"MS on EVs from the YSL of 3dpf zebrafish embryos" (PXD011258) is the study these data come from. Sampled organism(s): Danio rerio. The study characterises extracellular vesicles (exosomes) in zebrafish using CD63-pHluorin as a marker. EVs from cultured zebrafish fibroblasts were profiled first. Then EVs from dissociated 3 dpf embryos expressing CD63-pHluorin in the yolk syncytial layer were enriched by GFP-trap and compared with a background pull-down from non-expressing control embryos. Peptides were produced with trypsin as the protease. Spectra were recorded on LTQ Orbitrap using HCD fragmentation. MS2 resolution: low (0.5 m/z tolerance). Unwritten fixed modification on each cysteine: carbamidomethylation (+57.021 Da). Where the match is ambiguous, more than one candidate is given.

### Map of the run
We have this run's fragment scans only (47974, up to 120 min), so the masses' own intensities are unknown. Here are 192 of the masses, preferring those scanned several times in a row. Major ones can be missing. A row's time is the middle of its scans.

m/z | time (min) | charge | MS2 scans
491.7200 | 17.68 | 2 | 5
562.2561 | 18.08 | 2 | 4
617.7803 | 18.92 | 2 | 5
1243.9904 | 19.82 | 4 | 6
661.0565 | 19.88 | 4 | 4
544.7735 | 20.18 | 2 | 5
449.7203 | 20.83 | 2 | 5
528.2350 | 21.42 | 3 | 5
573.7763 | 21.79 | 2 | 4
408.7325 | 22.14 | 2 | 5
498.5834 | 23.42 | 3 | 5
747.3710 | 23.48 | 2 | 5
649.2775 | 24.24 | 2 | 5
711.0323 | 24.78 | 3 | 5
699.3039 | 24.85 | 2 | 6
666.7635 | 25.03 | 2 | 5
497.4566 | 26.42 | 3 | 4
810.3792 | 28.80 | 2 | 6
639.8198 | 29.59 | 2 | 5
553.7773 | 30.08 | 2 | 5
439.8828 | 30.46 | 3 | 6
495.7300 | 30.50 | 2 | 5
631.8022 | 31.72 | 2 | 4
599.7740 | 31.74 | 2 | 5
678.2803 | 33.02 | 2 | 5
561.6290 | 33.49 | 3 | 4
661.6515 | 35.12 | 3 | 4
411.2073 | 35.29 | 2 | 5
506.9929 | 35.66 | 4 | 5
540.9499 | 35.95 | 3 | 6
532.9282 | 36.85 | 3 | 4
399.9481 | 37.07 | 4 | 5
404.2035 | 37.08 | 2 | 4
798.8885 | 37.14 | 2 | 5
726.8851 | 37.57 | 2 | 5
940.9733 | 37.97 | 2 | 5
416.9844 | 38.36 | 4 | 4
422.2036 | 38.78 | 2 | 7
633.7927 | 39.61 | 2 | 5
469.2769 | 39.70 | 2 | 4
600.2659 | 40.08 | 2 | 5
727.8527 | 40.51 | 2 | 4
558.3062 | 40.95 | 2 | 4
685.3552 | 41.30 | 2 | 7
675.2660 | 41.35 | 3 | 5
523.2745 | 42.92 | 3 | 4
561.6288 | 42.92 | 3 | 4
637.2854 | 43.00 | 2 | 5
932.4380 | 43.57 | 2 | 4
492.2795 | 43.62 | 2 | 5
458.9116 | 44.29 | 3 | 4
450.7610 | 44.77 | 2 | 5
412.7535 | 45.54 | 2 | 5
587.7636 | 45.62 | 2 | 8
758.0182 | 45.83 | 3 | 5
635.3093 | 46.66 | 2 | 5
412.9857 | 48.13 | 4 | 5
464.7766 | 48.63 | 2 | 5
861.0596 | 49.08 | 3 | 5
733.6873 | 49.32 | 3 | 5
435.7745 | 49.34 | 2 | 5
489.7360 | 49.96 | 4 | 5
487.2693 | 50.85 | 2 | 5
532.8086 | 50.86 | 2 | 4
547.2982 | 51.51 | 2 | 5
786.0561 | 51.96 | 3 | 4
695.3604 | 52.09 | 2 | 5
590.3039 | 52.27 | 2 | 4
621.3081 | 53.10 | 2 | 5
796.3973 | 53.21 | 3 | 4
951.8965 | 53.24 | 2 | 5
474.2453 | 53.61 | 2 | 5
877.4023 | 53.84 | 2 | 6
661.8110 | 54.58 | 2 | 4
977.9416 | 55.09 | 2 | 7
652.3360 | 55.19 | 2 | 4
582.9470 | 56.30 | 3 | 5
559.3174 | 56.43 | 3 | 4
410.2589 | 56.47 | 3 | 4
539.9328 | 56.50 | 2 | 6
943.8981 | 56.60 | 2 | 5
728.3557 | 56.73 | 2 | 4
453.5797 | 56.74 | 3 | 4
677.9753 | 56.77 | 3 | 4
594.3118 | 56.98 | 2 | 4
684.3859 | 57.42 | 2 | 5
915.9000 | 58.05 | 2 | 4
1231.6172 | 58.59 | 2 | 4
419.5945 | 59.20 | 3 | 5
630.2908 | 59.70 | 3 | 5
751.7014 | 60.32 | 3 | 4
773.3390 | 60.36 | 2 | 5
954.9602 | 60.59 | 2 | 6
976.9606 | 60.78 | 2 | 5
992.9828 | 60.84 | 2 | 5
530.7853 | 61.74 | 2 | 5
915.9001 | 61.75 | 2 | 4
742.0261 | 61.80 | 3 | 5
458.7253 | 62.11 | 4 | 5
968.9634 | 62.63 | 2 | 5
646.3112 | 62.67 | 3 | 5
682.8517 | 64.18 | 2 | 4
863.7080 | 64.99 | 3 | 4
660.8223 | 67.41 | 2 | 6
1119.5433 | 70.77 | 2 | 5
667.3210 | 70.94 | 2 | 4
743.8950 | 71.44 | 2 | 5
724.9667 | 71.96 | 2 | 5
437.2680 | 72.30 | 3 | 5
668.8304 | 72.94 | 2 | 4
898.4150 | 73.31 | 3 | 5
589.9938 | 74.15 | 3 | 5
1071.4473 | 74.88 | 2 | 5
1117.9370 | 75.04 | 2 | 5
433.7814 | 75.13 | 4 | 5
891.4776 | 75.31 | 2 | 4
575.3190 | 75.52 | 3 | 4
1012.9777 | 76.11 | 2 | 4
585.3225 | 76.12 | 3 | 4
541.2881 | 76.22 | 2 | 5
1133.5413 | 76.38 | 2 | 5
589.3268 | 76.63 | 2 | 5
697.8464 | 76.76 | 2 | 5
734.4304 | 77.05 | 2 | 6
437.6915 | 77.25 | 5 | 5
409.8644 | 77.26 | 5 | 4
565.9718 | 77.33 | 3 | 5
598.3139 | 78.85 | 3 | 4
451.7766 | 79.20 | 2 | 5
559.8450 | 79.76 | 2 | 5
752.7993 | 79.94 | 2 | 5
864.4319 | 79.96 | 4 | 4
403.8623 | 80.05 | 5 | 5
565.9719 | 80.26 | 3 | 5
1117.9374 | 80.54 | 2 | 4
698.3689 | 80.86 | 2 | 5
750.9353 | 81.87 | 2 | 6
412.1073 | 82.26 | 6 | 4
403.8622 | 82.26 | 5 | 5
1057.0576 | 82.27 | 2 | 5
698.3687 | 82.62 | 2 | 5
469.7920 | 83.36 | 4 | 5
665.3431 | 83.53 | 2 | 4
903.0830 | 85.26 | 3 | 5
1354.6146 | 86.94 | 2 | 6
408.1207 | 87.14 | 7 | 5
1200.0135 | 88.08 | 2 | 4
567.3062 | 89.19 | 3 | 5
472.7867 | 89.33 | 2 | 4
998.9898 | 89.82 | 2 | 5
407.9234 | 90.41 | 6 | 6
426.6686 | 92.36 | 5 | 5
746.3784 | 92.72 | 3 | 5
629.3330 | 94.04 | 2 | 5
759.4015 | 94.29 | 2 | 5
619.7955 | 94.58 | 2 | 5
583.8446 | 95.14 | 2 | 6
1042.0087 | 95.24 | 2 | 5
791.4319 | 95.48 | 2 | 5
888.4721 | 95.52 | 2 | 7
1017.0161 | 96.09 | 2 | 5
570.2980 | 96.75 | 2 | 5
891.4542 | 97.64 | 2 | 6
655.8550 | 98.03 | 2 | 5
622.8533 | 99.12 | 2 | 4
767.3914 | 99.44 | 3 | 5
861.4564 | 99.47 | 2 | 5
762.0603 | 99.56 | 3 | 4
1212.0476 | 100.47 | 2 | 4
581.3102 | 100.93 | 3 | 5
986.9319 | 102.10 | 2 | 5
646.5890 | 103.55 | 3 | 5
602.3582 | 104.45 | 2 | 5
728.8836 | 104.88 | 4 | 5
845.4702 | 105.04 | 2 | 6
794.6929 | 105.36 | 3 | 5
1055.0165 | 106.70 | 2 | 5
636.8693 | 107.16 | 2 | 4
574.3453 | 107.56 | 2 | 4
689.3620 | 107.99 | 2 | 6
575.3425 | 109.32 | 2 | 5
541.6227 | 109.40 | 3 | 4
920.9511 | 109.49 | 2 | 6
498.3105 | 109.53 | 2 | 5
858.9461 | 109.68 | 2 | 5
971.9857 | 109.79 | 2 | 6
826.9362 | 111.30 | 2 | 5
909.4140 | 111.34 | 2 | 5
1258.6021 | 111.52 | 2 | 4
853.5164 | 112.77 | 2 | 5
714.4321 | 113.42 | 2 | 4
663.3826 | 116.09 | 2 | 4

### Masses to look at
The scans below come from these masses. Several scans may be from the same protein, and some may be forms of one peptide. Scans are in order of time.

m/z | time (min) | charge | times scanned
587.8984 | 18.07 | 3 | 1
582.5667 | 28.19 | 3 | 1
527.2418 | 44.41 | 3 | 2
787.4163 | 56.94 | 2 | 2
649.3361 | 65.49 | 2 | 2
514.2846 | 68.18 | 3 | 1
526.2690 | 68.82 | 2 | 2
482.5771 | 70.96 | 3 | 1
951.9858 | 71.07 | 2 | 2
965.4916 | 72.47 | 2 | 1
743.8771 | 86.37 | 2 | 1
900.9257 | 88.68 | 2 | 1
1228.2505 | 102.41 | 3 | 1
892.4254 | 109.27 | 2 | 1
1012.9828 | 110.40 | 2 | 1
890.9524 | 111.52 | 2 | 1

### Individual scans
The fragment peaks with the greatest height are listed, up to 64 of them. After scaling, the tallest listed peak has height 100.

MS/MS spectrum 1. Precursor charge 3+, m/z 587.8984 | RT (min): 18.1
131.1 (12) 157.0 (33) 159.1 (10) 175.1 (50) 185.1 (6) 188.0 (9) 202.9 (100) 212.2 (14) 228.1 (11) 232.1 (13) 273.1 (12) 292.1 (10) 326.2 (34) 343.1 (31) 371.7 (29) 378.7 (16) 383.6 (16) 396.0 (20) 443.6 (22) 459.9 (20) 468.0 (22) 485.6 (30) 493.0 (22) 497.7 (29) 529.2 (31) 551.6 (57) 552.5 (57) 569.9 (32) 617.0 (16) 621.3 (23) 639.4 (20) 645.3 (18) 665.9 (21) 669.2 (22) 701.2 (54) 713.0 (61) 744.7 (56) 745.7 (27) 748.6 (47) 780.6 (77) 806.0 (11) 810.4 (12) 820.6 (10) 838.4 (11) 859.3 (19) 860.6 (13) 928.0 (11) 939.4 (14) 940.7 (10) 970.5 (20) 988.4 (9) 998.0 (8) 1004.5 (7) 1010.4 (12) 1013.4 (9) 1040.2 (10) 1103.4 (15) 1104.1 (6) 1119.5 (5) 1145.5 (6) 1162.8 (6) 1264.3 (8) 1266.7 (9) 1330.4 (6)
Sequences that fit:
#1 SDASANLDEHTASHM[+15.9949]C, firm, 98%
From: Apolipoprotein Bb, tandem duplicate 1 isoform X1 (apobb.1, A0A8M2B7H0)
Peak identities:
  175.1 a2
  185.1 b2-H2O
  202.9 b2
  232.1 y3 2+
  326.2 y2
  343.1 b4-H2O
  468.0 y12 3+
  552.5 y9 2+
  621.3 y5
  665.9 y11 2+
  701.2 y12 2+
  744.7 y13 2+
  780.6 y14 2+
  859.3 y7
  988.4 y8
  1103.4 y9
  1330.4 y11

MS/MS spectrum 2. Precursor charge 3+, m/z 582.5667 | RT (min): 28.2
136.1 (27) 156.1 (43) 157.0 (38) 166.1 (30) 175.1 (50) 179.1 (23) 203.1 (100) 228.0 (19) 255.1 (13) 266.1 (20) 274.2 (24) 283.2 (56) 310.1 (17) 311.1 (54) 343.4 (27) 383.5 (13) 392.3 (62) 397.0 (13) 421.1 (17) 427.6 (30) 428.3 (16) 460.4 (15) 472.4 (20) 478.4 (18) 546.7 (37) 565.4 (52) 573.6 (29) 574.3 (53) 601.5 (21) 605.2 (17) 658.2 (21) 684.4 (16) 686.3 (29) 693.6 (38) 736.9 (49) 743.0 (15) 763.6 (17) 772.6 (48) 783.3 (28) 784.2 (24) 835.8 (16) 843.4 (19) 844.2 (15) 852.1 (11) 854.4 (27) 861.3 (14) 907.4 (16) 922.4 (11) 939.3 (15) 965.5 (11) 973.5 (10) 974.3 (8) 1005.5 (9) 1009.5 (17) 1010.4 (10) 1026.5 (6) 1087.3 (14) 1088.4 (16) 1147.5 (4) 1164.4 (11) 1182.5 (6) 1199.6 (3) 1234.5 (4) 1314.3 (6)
Relative to scan 1, the neutral mass is about 16.00 Da lighter. Shared peaks include scan 1's b2. Shifted by that mass: scan 1's y2 to 310.1, y5 to 605.2, y7 to 843.4, y9 to 1087.3, y11 to 1314.3.
Sequences that fit:
#1 SDASANLDEHTASHMC, firm, 99%
From: Apolipoprotein Bb, tandem duplicate 1 isoform X1 (apobb.1, A0A8M2B7H0)
Peak identities:
  175.1 a2
  179.1 y1
  203.1 b2
  274.2 b3
  310.1 y2
  605.2 y5
  658.2 y11 2+
  684.4 y12-H2O 2+
  693.6 y12 2+
  736.9 y13 2+
  772.6 y14 2+
  843.4 y7
  1087.3 y9
  1182.5 y10-H2O
  1314.3 y11

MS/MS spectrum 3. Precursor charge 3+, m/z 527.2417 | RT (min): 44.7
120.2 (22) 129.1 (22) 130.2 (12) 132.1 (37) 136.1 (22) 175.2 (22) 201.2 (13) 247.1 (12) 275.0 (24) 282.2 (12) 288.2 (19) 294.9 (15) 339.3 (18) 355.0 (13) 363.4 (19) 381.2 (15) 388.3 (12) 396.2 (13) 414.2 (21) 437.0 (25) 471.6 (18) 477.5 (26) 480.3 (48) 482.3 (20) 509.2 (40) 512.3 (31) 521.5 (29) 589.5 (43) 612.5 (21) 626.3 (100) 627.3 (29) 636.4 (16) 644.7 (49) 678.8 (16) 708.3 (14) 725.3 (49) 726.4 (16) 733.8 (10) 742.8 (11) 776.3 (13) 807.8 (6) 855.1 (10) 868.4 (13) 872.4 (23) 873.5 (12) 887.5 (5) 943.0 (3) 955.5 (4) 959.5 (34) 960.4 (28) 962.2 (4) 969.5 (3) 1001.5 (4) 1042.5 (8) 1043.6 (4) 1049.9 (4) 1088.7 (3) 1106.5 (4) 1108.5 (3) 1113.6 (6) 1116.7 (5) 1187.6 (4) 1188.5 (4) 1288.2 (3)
Sequences that fit:
#1 NCQAM[+15.9949]SFVNSHLR, firm, 99%
From: Apolipoprotein Bb, tandem duplicate 1 isoform X1 (apobb.1, A0A8M2B7H0)
Peak identities:
  120.2 immonium F
  175.2 y1
  247.1 a2
  275.0 b2
  288.2 y2
  355.0 b6 2+ or y6-NH3 2+
  363.4 y6 2+
  437.0 y7 2+
  477.5 b8 2+
  480.3 y8 2+
  512.3 y4
  521.5 parent-H2O 3+
  589.5 y10 2+
  626.3 y5
  627.3 y5 M+1
  708.3 b6 or y6-NH3
  725.3 y6
  726.4 y6 M+1
  733.8 y12 2+
  872.4 y7
  873.5 y7 M+1
  959.5 y8
  1106.5 y9

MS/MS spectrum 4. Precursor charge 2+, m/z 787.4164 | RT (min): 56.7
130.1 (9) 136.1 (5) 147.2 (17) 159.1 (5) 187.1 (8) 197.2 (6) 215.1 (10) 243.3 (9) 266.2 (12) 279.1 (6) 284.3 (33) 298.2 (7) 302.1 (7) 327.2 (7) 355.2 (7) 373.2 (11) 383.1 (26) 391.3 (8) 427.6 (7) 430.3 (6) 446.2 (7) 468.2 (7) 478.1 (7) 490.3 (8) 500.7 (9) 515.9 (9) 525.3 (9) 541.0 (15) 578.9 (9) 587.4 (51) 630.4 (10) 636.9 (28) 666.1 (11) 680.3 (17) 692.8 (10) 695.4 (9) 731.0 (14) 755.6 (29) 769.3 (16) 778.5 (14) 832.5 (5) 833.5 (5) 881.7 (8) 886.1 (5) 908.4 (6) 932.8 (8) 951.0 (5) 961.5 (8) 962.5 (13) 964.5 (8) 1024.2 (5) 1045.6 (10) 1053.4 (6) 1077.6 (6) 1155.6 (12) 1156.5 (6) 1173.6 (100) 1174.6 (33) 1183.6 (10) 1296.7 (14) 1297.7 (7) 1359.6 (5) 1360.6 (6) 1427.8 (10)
Sequences that fit:
#1 LTSVPDEGREVLMK, firm, 99%
From: Apolipoprotein Bb, tandem duplicate 1 isoform X1 (apobb.1, A0A8M2B7H0)
Peak identities:
  130.1 y1-NH3
  147.2 y1
  187.1 a2
  197.2 b2-H2O
  215.1 b2
  284.3 b3-H2O
  302.1 b3
  373.2 a4 or y3-H2O
  383.1 b4-H2O
  391.3 y3
  490.3 y4
  587.4 y10 2+
  636.9 y11 2+
  680.3 y12 2+
  731.0 y13 2+
  778.5 parent-H2O 2+
  832.5 y7
  961.5 y8
  1155.6 y10-H2O or a11
  1173.6 y10
  1174.6 y10 M+1
  1183.6 b11
  1296.7 b12
  1297.7 b12 M+1
  1359.6 y12
  1427.8 b13

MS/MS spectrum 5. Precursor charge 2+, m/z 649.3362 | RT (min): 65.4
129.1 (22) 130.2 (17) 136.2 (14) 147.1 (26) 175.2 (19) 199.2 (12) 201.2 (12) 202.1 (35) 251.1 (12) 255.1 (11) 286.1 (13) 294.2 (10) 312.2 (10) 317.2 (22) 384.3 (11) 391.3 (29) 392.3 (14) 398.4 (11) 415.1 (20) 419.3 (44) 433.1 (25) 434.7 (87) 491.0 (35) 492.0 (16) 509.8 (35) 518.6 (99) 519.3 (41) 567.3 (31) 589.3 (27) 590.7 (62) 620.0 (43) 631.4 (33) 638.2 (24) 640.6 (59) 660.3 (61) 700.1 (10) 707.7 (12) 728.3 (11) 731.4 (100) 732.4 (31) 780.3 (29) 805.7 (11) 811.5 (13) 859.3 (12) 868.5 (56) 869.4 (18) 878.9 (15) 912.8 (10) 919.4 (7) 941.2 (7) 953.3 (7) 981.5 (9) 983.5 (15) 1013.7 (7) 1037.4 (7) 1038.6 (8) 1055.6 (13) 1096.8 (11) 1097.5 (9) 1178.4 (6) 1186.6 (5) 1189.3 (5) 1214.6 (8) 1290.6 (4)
Sequences that fit:
#1 NSDLHAAAVPFR, firm, 99%
From: Apolipoprotein Bb, tandem duplicate 1 isoform X1 (apobb.1, A0A8M2B7H0)
Peak identities:
  175.2 y1
  202.1 b2
  317.2 b3
  419.3 y3
  434.7 y8 2+
  567.3 b5
  589.3 y5
  638.2 b6
  640.6 parent-H2O 2+
  660.3 y6
  731.4 y7
  732.4 y7 M+1
  780.3 b8
  868.5 y8
  869.4 y8 M+1
  981.5 y9

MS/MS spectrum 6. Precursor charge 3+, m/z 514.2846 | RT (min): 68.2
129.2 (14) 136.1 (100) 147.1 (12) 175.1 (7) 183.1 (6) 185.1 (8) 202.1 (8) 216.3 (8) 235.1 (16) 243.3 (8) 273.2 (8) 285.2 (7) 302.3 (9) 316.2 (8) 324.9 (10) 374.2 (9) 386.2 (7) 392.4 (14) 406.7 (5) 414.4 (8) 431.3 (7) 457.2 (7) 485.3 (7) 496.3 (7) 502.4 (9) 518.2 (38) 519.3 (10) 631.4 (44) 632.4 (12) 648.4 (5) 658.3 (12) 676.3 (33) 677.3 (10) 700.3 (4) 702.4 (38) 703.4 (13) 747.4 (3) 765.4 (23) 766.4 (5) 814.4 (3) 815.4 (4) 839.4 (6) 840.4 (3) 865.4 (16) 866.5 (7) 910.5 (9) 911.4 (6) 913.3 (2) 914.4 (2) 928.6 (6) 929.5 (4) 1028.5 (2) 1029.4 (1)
Sequences that fit:
#1 SSKPIYYALSNAVK, firm, 99%
From: Apolipoprotein Bb, tandem duplicate 1 isoform X1 (apobb.1, A0A8M2B7H0)
Peak identities:
  129.2 y1-H2O
  136.1 immonium Y
  147.1 y1
  175.1 b2
  216.3 y4 2+
  285.2 b3-H2O
  316.2 y6 2+
  431.3 y4
  496.3 b5-NH3
  518.2 y5
  519.3 y5 M+1
  631.4 y6
  632.4 y6 M+1
  658.3 b6-H2O
  676.3 b6
  677.3 b6 M+1
  702.4 y7
  703.4 y7 M+1
  839.4 b7
  840.4 b7 M+1
  865.4 y8
  866.5 y8 M+1
  910.5 b8
  911.4 b8 M+1
  1028.5 y9
  1029.4 y9 M+1

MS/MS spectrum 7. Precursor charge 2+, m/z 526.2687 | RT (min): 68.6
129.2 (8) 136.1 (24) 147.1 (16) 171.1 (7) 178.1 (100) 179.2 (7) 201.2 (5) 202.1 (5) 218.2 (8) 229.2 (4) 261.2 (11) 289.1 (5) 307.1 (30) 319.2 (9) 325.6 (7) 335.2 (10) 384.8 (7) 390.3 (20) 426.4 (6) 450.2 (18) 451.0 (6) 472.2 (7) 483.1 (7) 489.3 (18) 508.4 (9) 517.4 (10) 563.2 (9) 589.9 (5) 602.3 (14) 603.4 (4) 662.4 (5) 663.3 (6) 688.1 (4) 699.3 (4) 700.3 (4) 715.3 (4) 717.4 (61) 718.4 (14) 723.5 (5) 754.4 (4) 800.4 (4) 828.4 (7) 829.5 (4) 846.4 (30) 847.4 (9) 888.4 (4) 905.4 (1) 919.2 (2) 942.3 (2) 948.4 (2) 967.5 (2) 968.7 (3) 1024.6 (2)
Sequences that fit:
#1 [+42.0106]-YEDLVATAK, fair, 80%
From: Apolipoprotein Bb, tandem duplicate 1 isoform X1 (apobb.1, A0A8M2B7H0), if the peptide is right
Peak identities:
  129.2 y1-H2O
  136.1 immonium Y
  147.1 y1
  178.1 a1
  201.2 y2-NH3
  218.2 y2
  307.1 a2
  319.2 y3
  335.2 b2
  390.3 y4
  450.2 b3
  451.0 b3 M+1
  489.3 y5
  517.4 parent-H2O 2+
  563.2 b4
  602.3 y6
  603.4 y6 M+1
  662.4 b5
  699.3 y7-H2O
  700.3 y7-NH3
  715.3 b6-H2O
  717.4 y7
  718.4 y7 M+1
  828.4 y8-H2O
  846.4 y8
  847.4 y8 M+1
  888.4 b8-NH3
  905.4 b8

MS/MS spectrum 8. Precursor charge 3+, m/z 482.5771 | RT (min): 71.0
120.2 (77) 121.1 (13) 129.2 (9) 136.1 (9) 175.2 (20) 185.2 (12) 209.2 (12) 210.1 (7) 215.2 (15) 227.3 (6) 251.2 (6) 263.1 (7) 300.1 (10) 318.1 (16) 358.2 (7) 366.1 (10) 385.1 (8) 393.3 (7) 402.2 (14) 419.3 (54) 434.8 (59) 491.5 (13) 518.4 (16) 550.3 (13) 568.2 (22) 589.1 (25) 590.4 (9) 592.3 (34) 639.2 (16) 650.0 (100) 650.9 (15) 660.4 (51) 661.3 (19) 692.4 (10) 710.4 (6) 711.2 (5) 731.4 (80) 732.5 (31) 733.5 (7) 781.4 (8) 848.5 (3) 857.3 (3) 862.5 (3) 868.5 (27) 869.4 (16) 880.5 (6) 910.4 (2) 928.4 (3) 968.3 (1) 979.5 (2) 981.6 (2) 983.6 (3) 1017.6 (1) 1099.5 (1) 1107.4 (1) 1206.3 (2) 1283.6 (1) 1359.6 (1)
Against scan 5, the neutral mass is about 148.05 Da heavier. The peaks in common include scan 5's y1, y3, y6, y7, y8, y8 2+ and y9. Shifted by that mass: that scan's b8 to 928.4 (b9 here).
Sequences that fit:
#1 FN[+0.9840]SDLHAAAVPFR, firm, 99%
From: Apolipoprotein Bb, tandem duplicate 1 isoform X1 (apobb.1, A0A8M2B7H0)
Peak identities:
  120.2 immonium F
  175.2 y1
  263.1 b2
  358.2 b6 2+
  366.1 y7 2+
  402.2 y3-NH3
  419.3 y3
  434.8 y8 2+
  491.5 y9 2+
  518.4 y4
  550.3 a5
  592.3 y11 2+
  650.0 y12 2+
  660.4 y6
  661.3 y6 M+1
  731.4 y7
  732.5 y7 M+1
  857.3 b8
  868.5 y8
  869.4 y8 M+1
  910.4 b9-H2O
  928.4 b9
  981.6 y9

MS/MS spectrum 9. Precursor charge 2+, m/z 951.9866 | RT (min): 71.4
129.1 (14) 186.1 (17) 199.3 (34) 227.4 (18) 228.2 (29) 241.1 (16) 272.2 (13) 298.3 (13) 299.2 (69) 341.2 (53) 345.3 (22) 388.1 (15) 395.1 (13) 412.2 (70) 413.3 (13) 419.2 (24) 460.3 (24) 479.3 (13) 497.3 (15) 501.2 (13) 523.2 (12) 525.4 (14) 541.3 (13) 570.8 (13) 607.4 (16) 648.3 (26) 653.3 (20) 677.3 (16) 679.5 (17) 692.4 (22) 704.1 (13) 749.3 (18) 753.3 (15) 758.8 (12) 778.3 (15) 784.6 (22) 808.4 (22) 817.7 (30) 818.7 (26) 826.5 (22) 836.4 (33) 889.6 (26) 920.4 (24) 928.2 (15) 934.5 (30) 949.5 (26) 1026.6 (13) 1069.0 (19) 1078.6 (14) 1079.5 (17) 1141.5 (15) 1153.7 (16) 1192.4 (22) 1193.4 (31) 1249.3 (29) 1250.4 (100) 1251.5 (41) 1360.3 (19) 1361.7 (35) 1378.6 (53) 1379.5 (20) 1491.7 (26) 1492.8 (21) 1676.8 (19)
Sequences that fit:
#1 ILNALQGN[+0.9840]EISTSTDPTK, good, 95%
From: Apolipoprotein Bb, tandem duplicate 1 isoform X1 (apobb.1, A0A8M2B7H0)
Peak identities:
  129.1 y1-H2O
  199.3 a2
  341.2 b3
  345.3 y3
  412.2 b4
  413.3 b4 M+1
  460.3 y4
  497.3 a5
  525.4 b5
  648.3 y6
  653.3 b6
  692.4 b7-H2O
  749.3 y7
  808.4 b8-NH3
  836.4 y8
  949.5 y9
  1078.6 y10
  1193.4 y11
  1250.4 y12
  1251.5 y12 M+1
  1378.6 y13
  1379.5 y13 M+1
  1491.7 y14
  1492.8 y14 M+1
  1676.8 y16

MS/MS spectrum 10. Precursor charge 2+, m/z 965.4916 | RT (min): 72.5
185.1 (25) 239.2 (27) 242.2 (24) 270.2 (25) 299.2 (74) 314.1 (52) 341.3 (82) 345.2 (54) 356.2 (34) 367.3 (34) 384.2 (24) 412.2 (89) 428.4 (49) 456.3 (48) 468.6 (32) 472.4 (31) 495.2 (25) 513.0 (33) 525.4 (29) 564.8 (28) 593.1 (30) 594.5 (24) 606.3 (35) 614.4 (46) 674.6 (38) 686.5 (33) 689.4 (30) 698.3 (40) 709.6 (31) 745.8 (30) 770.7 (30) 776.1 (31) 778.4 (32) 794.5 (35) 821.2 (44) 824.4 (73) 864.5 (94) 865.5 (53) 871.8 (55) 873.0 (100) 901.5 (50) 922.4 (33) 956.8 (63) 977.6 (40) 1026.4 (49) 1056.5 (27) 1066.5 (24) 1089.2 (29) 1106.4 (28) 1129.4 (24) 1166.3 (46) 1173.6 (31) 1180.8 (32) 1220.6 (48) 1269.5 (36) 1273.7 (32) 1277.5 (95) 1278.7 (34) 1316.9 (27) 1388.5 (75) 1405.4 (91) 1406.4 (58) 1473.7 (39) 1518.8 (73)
Sequences that fit:
#1 ILNALQGNEISTS[+27.9949]TDPTK, speculative, 25%
#2 ILNALQGNEIS[+27.9949]TSTDPTK, speculative, 20%
#3 ILNALQGNEISTST[+27.9949]DPTK, speculative, 20%
#4 ILNALQGNEIST[+27.9949]STDPTK, speculative, 20%
From: Apolipoprotein Bb, tandem duplicate 1 isoform X1 (apobb.1, A0A8M2B7H0)
Peak identities for the leading candidate:
  341.3 b3
  345.2 y3
  384.2 a4
  412.2 b4
  525.4 b5
  824.4 b8
  864.5 y8
  865.5 y8 M+1
  956.8 parent-H2O 2+
  977.6 y9
  1066.5 b10
  1106.4 y10
  1220.6 y11
  1277.5 y12
  1278.7 y12 M+1
  1405.4 y13
  1406.4 y13 M+1
  1518.8 y14

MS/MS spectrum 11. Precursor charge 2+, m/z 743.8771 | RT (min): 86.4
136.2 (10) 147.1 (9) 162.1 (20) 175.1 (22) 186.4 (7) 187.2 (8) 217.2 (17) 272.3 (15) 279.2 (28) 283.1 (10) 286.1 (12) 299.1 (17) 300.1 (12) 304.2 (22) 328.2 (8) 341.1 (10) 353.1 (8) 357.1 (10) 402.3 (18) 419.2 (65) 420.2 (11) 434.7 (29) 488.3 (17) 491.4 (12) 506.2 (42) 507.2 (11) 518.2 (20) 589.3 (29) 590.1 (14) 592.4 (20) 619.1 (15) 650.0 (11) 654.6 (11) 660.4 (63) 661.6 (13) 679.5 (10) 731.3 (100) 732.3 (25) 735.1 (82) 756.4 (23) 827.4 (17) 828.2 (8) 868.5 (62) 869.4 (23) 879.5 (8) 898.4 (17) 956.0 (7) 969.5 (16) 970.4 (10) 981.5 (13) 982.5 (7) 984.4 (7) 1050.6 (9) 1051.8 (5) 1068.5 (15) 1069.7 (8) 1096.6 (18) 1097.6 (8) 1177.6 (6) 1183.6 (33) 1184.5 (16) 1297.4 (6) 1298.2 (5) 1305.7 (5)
Compared with scan 8, this peptide measures about 41.03 Da heavier. Shared peaks include scan 8's y4, y6, y7, y8, y8 2+, y9, y9 2+ and y11 2+. Moved by the same mass: that scan's b2 to 304.2, b8 to 898.4, b9 to 969.5.
Sequences that fit:
#1 [+42.0106]-FNSDLHAAAVPFR, good, 90%
From: Apolipoprotein Bb, tandem duplicate 1 isoform X1 (apobb.1, A0A8M2B7H0)
Peak identities:
  162.1 a1
  175.1 y1
  286.1 b2-H2O
  304.2 b2
  402.3 y3-NH3
  419.2 y3
  420.2 y3 M+1
  434.7 y8 2+
  488.3 b4-H2O
  491.4 y9 2+
  506.2 b4
  507.2 b4 M+1
  518.2 y4
  589.3 y5
  590.1 y5 M+1
  592.4 y11 2+
  619.1 b5
  660.4 y6
  731.3 y7
  732.3 y7 M+1
  735.1 parent-H2O 2+
  756.4 b6
  827.4 b7
  828.2 b7 M+1
  868.5 y8
  869.4 y8 M+1
  898.4 b8
  969.5 b9
  970.4 b9 M+1
  981.5 y9
  982.5 y9 M+1
  1050.6 b10-H2O
  1068.5 b10
  1069.7 b10 M+1
  1096.6 y10
  1097.6 y10 M+1
  1183.6 y11
  1184.5 y11 M+1

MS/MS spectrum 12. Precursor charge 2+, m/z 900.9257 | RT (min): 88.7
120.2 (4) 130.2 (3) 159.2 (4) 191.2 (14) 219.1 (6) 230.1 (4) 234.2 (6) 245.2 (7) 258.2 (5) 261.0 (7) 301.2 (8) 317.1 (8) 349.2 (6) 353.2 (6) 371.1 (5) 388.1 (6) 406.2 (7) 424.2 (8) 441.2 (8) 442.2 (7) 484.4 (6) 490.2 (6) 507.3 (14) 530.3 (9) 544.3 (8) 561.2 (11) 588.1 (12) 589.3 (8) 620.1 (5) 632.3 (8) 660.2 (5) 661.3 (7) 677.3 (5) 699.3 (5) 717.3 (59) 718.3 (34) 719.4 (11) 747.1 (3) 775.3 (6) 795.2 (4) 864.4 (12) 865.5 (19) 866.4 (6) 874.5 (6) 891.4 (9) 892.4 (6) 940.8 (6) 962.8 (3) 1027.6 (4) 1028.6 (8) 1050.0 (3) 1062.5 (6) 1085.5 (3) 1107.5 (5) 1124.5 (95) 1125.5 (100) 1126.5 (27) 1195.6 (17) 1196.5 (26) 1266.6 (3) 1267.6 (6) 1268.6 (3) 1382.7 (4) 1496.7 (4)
Sequences that fit:
#1 AFSNDAAPYFPLTGDSK, firm, 99%
From: Apolipoprotein Bb, tandem duplicate 1 isoform X1 (apobb.1, A0A8M2B7H0)
Peak identities:
  130.2 y1-NH3
  191.2 a2
  219.1 b2
  234.2 y2
  349.2 y3
  388.1 y4-H2O
  406.2 y4
  424.2 y8-H2O 2+ or y8-NH3 2+
  490.2 y5-NH3
  507.3 y5
  588.1 b6-H2O
  660.2 b7-NH3
  677.3 b7
  699.3 y7-H2O
  717.3 y7
  718.3 y7 M+1
  864.4 y8
  865.5 y16 2+
  1107.5 y10-NH3
  1124.5 y10
  1195.6 y11

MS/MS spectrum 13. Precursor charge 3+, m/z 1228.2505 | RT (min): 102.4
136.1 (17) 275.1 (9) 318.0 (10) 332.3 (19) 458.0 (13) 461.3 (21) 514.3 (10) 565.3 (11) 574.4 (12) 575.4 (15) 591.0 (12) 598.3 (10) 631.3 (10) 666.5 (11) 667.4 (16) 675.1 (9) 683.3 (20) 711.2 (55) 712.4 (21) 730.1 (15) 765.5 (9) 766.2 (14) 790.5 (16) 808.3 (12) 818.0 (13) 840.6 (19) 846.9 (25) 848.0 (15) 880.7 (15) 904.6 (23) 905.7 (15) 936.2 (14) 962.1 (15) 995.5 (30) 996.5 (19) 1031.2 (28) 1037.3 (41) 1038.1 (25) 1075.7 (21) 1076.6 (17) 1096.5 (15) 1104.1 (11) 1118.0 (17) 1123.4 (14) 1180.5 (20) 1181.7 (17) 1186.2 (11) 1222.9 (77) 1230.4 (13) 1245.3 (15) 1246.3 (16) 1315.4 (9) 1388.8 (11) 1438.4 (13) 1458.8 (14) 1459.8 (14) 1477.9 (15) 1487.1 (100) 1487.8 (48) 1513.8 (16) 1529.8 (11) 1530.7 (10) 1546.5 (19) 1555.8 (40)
Sequences that fit:
#1 FAIEIHPTGEVSSYTATADYAYDGKDDTVTFGLK, firm, 99%
From: Apolipoprotein Bb, tandem duplicate 1 isoform X1 (apobb.1, A0A8M2B7H0)
Peak identities:
  136.1 immonium Y
  332.3 b3
  461.3 b4
  565.3 y5
  574.4 b5
  591.0 y11 2+
  683.3 a6
  711.2 b6
  765.5 y7
  846.9 y15 2+
  880.7 y8
  904.6 y16 2+
  995.5 y9
  996.5 y9 M+1
  1037.3 y29 3+
  1104.1 b21-H2O 2+
  1118.0 y31 3+
  1123.4 y10
  1180.5 y11
  1181.7 y11 M+1
  1245.3 y23 2+
  1438.4 y27 2+
  1458.8 y13
  1459.8 b27 2+
  1487.1 y28 2+
  1529.8 y14
  1530.7 y14 M+1

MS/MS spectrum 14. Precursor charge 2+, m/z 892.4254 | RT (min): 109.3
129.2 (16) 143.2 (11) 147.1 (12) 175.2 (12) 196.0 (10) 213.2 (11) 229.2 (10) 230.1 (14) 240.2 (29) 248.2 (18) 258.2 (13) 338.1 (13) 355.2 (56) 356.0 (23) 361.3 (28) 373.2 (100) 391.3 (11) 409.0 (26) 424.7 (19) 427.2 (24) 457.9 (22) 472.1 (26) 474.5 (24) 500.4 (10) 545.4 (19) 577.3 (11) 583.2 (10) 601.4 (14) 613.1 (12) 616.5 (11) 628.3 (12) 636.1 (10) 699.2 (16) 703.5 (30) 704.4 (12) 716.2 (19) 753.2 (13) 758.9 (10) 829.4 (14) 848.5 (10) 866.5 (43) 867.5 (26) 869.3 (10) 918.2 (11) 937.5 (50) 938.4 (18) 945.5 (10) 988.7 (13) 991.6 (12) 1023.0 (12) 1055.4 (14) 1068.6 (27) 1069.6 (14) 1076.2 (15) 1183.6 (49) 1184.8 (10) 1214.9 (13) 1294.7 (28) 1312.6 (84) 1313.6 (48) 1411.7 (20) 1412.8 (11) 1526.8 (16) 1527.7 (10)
Sequences that fit:
#1 [+42.0106]-TNDVEDMAYSAALLTK, fair, 65%
From: Apolipoprotein Bb, tandem duplicate 1 isoform X1 (apobb.1, A0A8M2B7H0), if the peptide is right
Peak identities:
  147.1 y1
  230.1 a2 or y2-H2O
  240.2 b2-H2O
  248.2 y2
  258.2 b2
  355.2 b3-H2O
  361.3 y3
  373.2 b3
  472.1 b4
  545.4 y5
  583.2 b5-H2O
  616.5 y6
  699.2 b6-NH3
  703.5 y7
  704.4 y7 M+1
  716.2 b6
  829.4 b7-H2O
  848.5 y8-H2O
  866.5 y8
  867.5 y8 M+1
  937.5 y9
  938.4 y9 M+1
  1068.6 y10
  1069.6 y10 M+1
  1183.6 y11
  1294.7 y12-H2O
  1312.6 y12
  1313.6 y12 M+1
  1411.7 y13
  1412.8 y13 M+1
  1526.8 y14
  1527.7 y14 M+1

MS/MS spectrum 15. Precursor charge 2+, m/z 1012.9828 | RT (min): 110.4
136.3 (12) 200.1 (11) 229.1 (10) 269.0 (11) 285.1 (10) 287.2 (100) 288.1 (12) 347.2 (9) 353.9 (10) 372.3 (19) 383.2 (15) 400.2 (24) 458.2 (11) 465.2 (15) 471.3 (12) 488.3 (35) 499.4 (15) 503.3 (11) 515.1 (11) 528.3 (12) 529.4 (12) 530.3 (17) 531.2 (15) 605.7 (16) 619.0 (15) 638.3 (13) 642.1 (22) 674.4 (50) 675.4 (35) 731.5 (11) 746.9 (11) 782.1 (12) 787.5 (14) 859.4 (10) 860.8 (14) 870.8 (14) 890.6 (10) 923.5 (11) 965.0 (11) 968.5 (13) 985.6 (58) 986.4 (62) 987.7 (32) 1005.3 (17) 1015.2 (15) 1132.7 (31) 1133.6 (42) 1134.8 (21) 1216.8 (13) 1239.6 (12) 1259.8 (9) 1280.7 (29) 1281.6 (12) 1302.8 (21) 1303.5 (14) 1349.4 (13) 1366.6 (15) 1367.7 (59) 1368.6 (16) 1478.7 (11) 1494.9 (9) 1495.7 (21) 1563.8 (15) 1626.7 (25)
Sequences that fit:
#1 GNDIMQSM[+15.9949]FPTLWNNIK, firm, 98%
From: Apolipoprotein Bb, tandem duplicate 1 isoform X1 (apobb.1, A0A8M2B7H0)
Peak identities:
  287.2 b3
  372.3 a4
  383.2 b4-NH3
  400.2 b4
  471.3 y4-NH3
  488.3 y4
  503.3 a5
  531.2 b5
  674.4 y5
  787.5 y6
  968.5 y8-NH3
  985.6 y8
  1132.7 y9
  1366.6 y11
  1494.9 y12

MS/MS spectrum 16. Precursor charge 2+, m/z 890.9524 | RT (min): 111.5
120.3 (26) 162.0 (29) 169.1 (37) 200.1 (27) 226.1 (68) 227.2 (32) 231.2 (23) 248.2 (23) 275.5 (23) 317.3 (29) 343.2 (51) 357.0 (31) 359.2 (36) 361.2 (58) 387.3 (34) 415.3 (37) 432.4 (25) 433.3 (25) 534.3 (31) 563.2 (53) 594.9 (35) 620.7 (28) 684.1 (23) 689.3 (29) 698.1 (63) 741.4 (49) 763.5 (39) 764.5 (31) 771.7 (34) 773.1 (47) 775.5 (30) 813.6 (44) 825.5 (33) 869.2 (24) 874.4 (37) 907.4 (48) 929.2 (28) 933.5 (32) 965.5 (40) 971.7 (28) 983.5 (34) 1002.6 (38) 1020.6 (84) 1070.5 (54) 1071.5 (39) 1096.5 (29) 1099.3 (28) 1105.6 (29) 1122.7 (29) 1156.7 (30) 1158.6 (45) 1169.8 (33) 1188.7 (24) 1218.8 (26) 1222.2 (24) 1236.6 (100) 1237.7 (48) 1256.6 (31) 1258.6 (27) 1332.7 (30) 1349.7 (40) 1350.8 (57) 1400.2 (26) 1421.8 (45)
Sequences that fit:
#1 [+42.0106]-FNGALDTSGLSLSVETK, fair, 70%
From: Apolipoprotein Bb, tandem duplicate 1 isoform X1 (apobb.1, A0A8M2B7H0), if the peptide is right
Peak identities:
  120.3 immonium F
  162.0 a1
  231.2 y2-NH3
  248.2 y2
  343.2 b3-H2O
  361.2 b3
  563.2 y5
  763.5 y7
  933.5 y9
  1020.6 y10
  1105.6 b11
  1236.6 y12
  1237.7 y12 M+1
  1332.7 y13-NH3
  1349.7 y13

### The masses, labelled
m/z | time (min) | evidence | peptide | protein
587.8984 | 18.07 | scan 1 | SDASANLDEHTASHM[+15.9949]C | apobb.1
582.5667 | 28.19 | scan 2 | SDASANLDEHTASHMC | apobb.1
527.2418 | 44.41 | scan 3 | NCQAM[+15.9949]SFVNSHLR | apobb.1
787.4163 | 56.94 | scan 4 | LTSVPDEGREVLMK | apobb.1
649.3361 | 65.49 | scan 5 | NSDLHAAAVPFR | apobb.1
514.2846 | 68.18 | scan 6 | SSKPIYYALSNAVK | apobb.1
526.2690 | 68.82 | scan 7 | [+42.0106]-YEDLVATAK (uncertain) | apobb.1, if the peptide is right
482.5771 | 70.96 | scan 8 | FN[+0.9840]SDLHAAAVPFR | apobb.1
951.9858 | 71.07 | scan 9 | ILNALQGN[+0.9840]EISTSTDPTK | apobb.1
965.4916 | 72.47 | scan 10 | ILNALQGNEISTS[+27.9949]TDPTK (site uncertain) | apobb.1
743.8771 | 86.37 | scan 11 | [+42.0106]-FNSDLHAAAVPFR | apobb.1
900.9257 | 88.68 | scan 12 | AFSNDAAPYFPLTGDSK | apobb.1
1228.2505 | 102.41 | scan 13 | FAIEIHPTGEVSSYTATADYAYDGKDDTVTFGLK | apobb.1
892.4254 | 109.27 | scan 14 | [+42.0106]-TNDVEDMAYSAALLTK (uncertain) | apobb.1, if the peptide is right
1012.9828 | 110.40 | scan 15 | GNDIMQSM[+15.9949]FPTLWNNIK | apobb.1
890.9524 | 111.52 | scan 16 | [+42.0106]-FNGALDTSGLSLSVETK (uncertain) | apobb.1, if the peptide is right

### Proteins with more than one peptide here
- Scans 1, 2, 3, 4, 5, 6, 8, 9, 10, 11, 12, 13 and 15: 10 peptides of Apolipoprotein Bb, tandem duplicate 1 isoform X1 (apobb.1, A0A8M2B7H0). These scans cover residues 419-432, 514-527, 567-579, 596-613, 696-712, 952-1002, 1571-1586 and 1778-1790 of its 3739 residues. Scans 7, 14 and 16 may belong here too.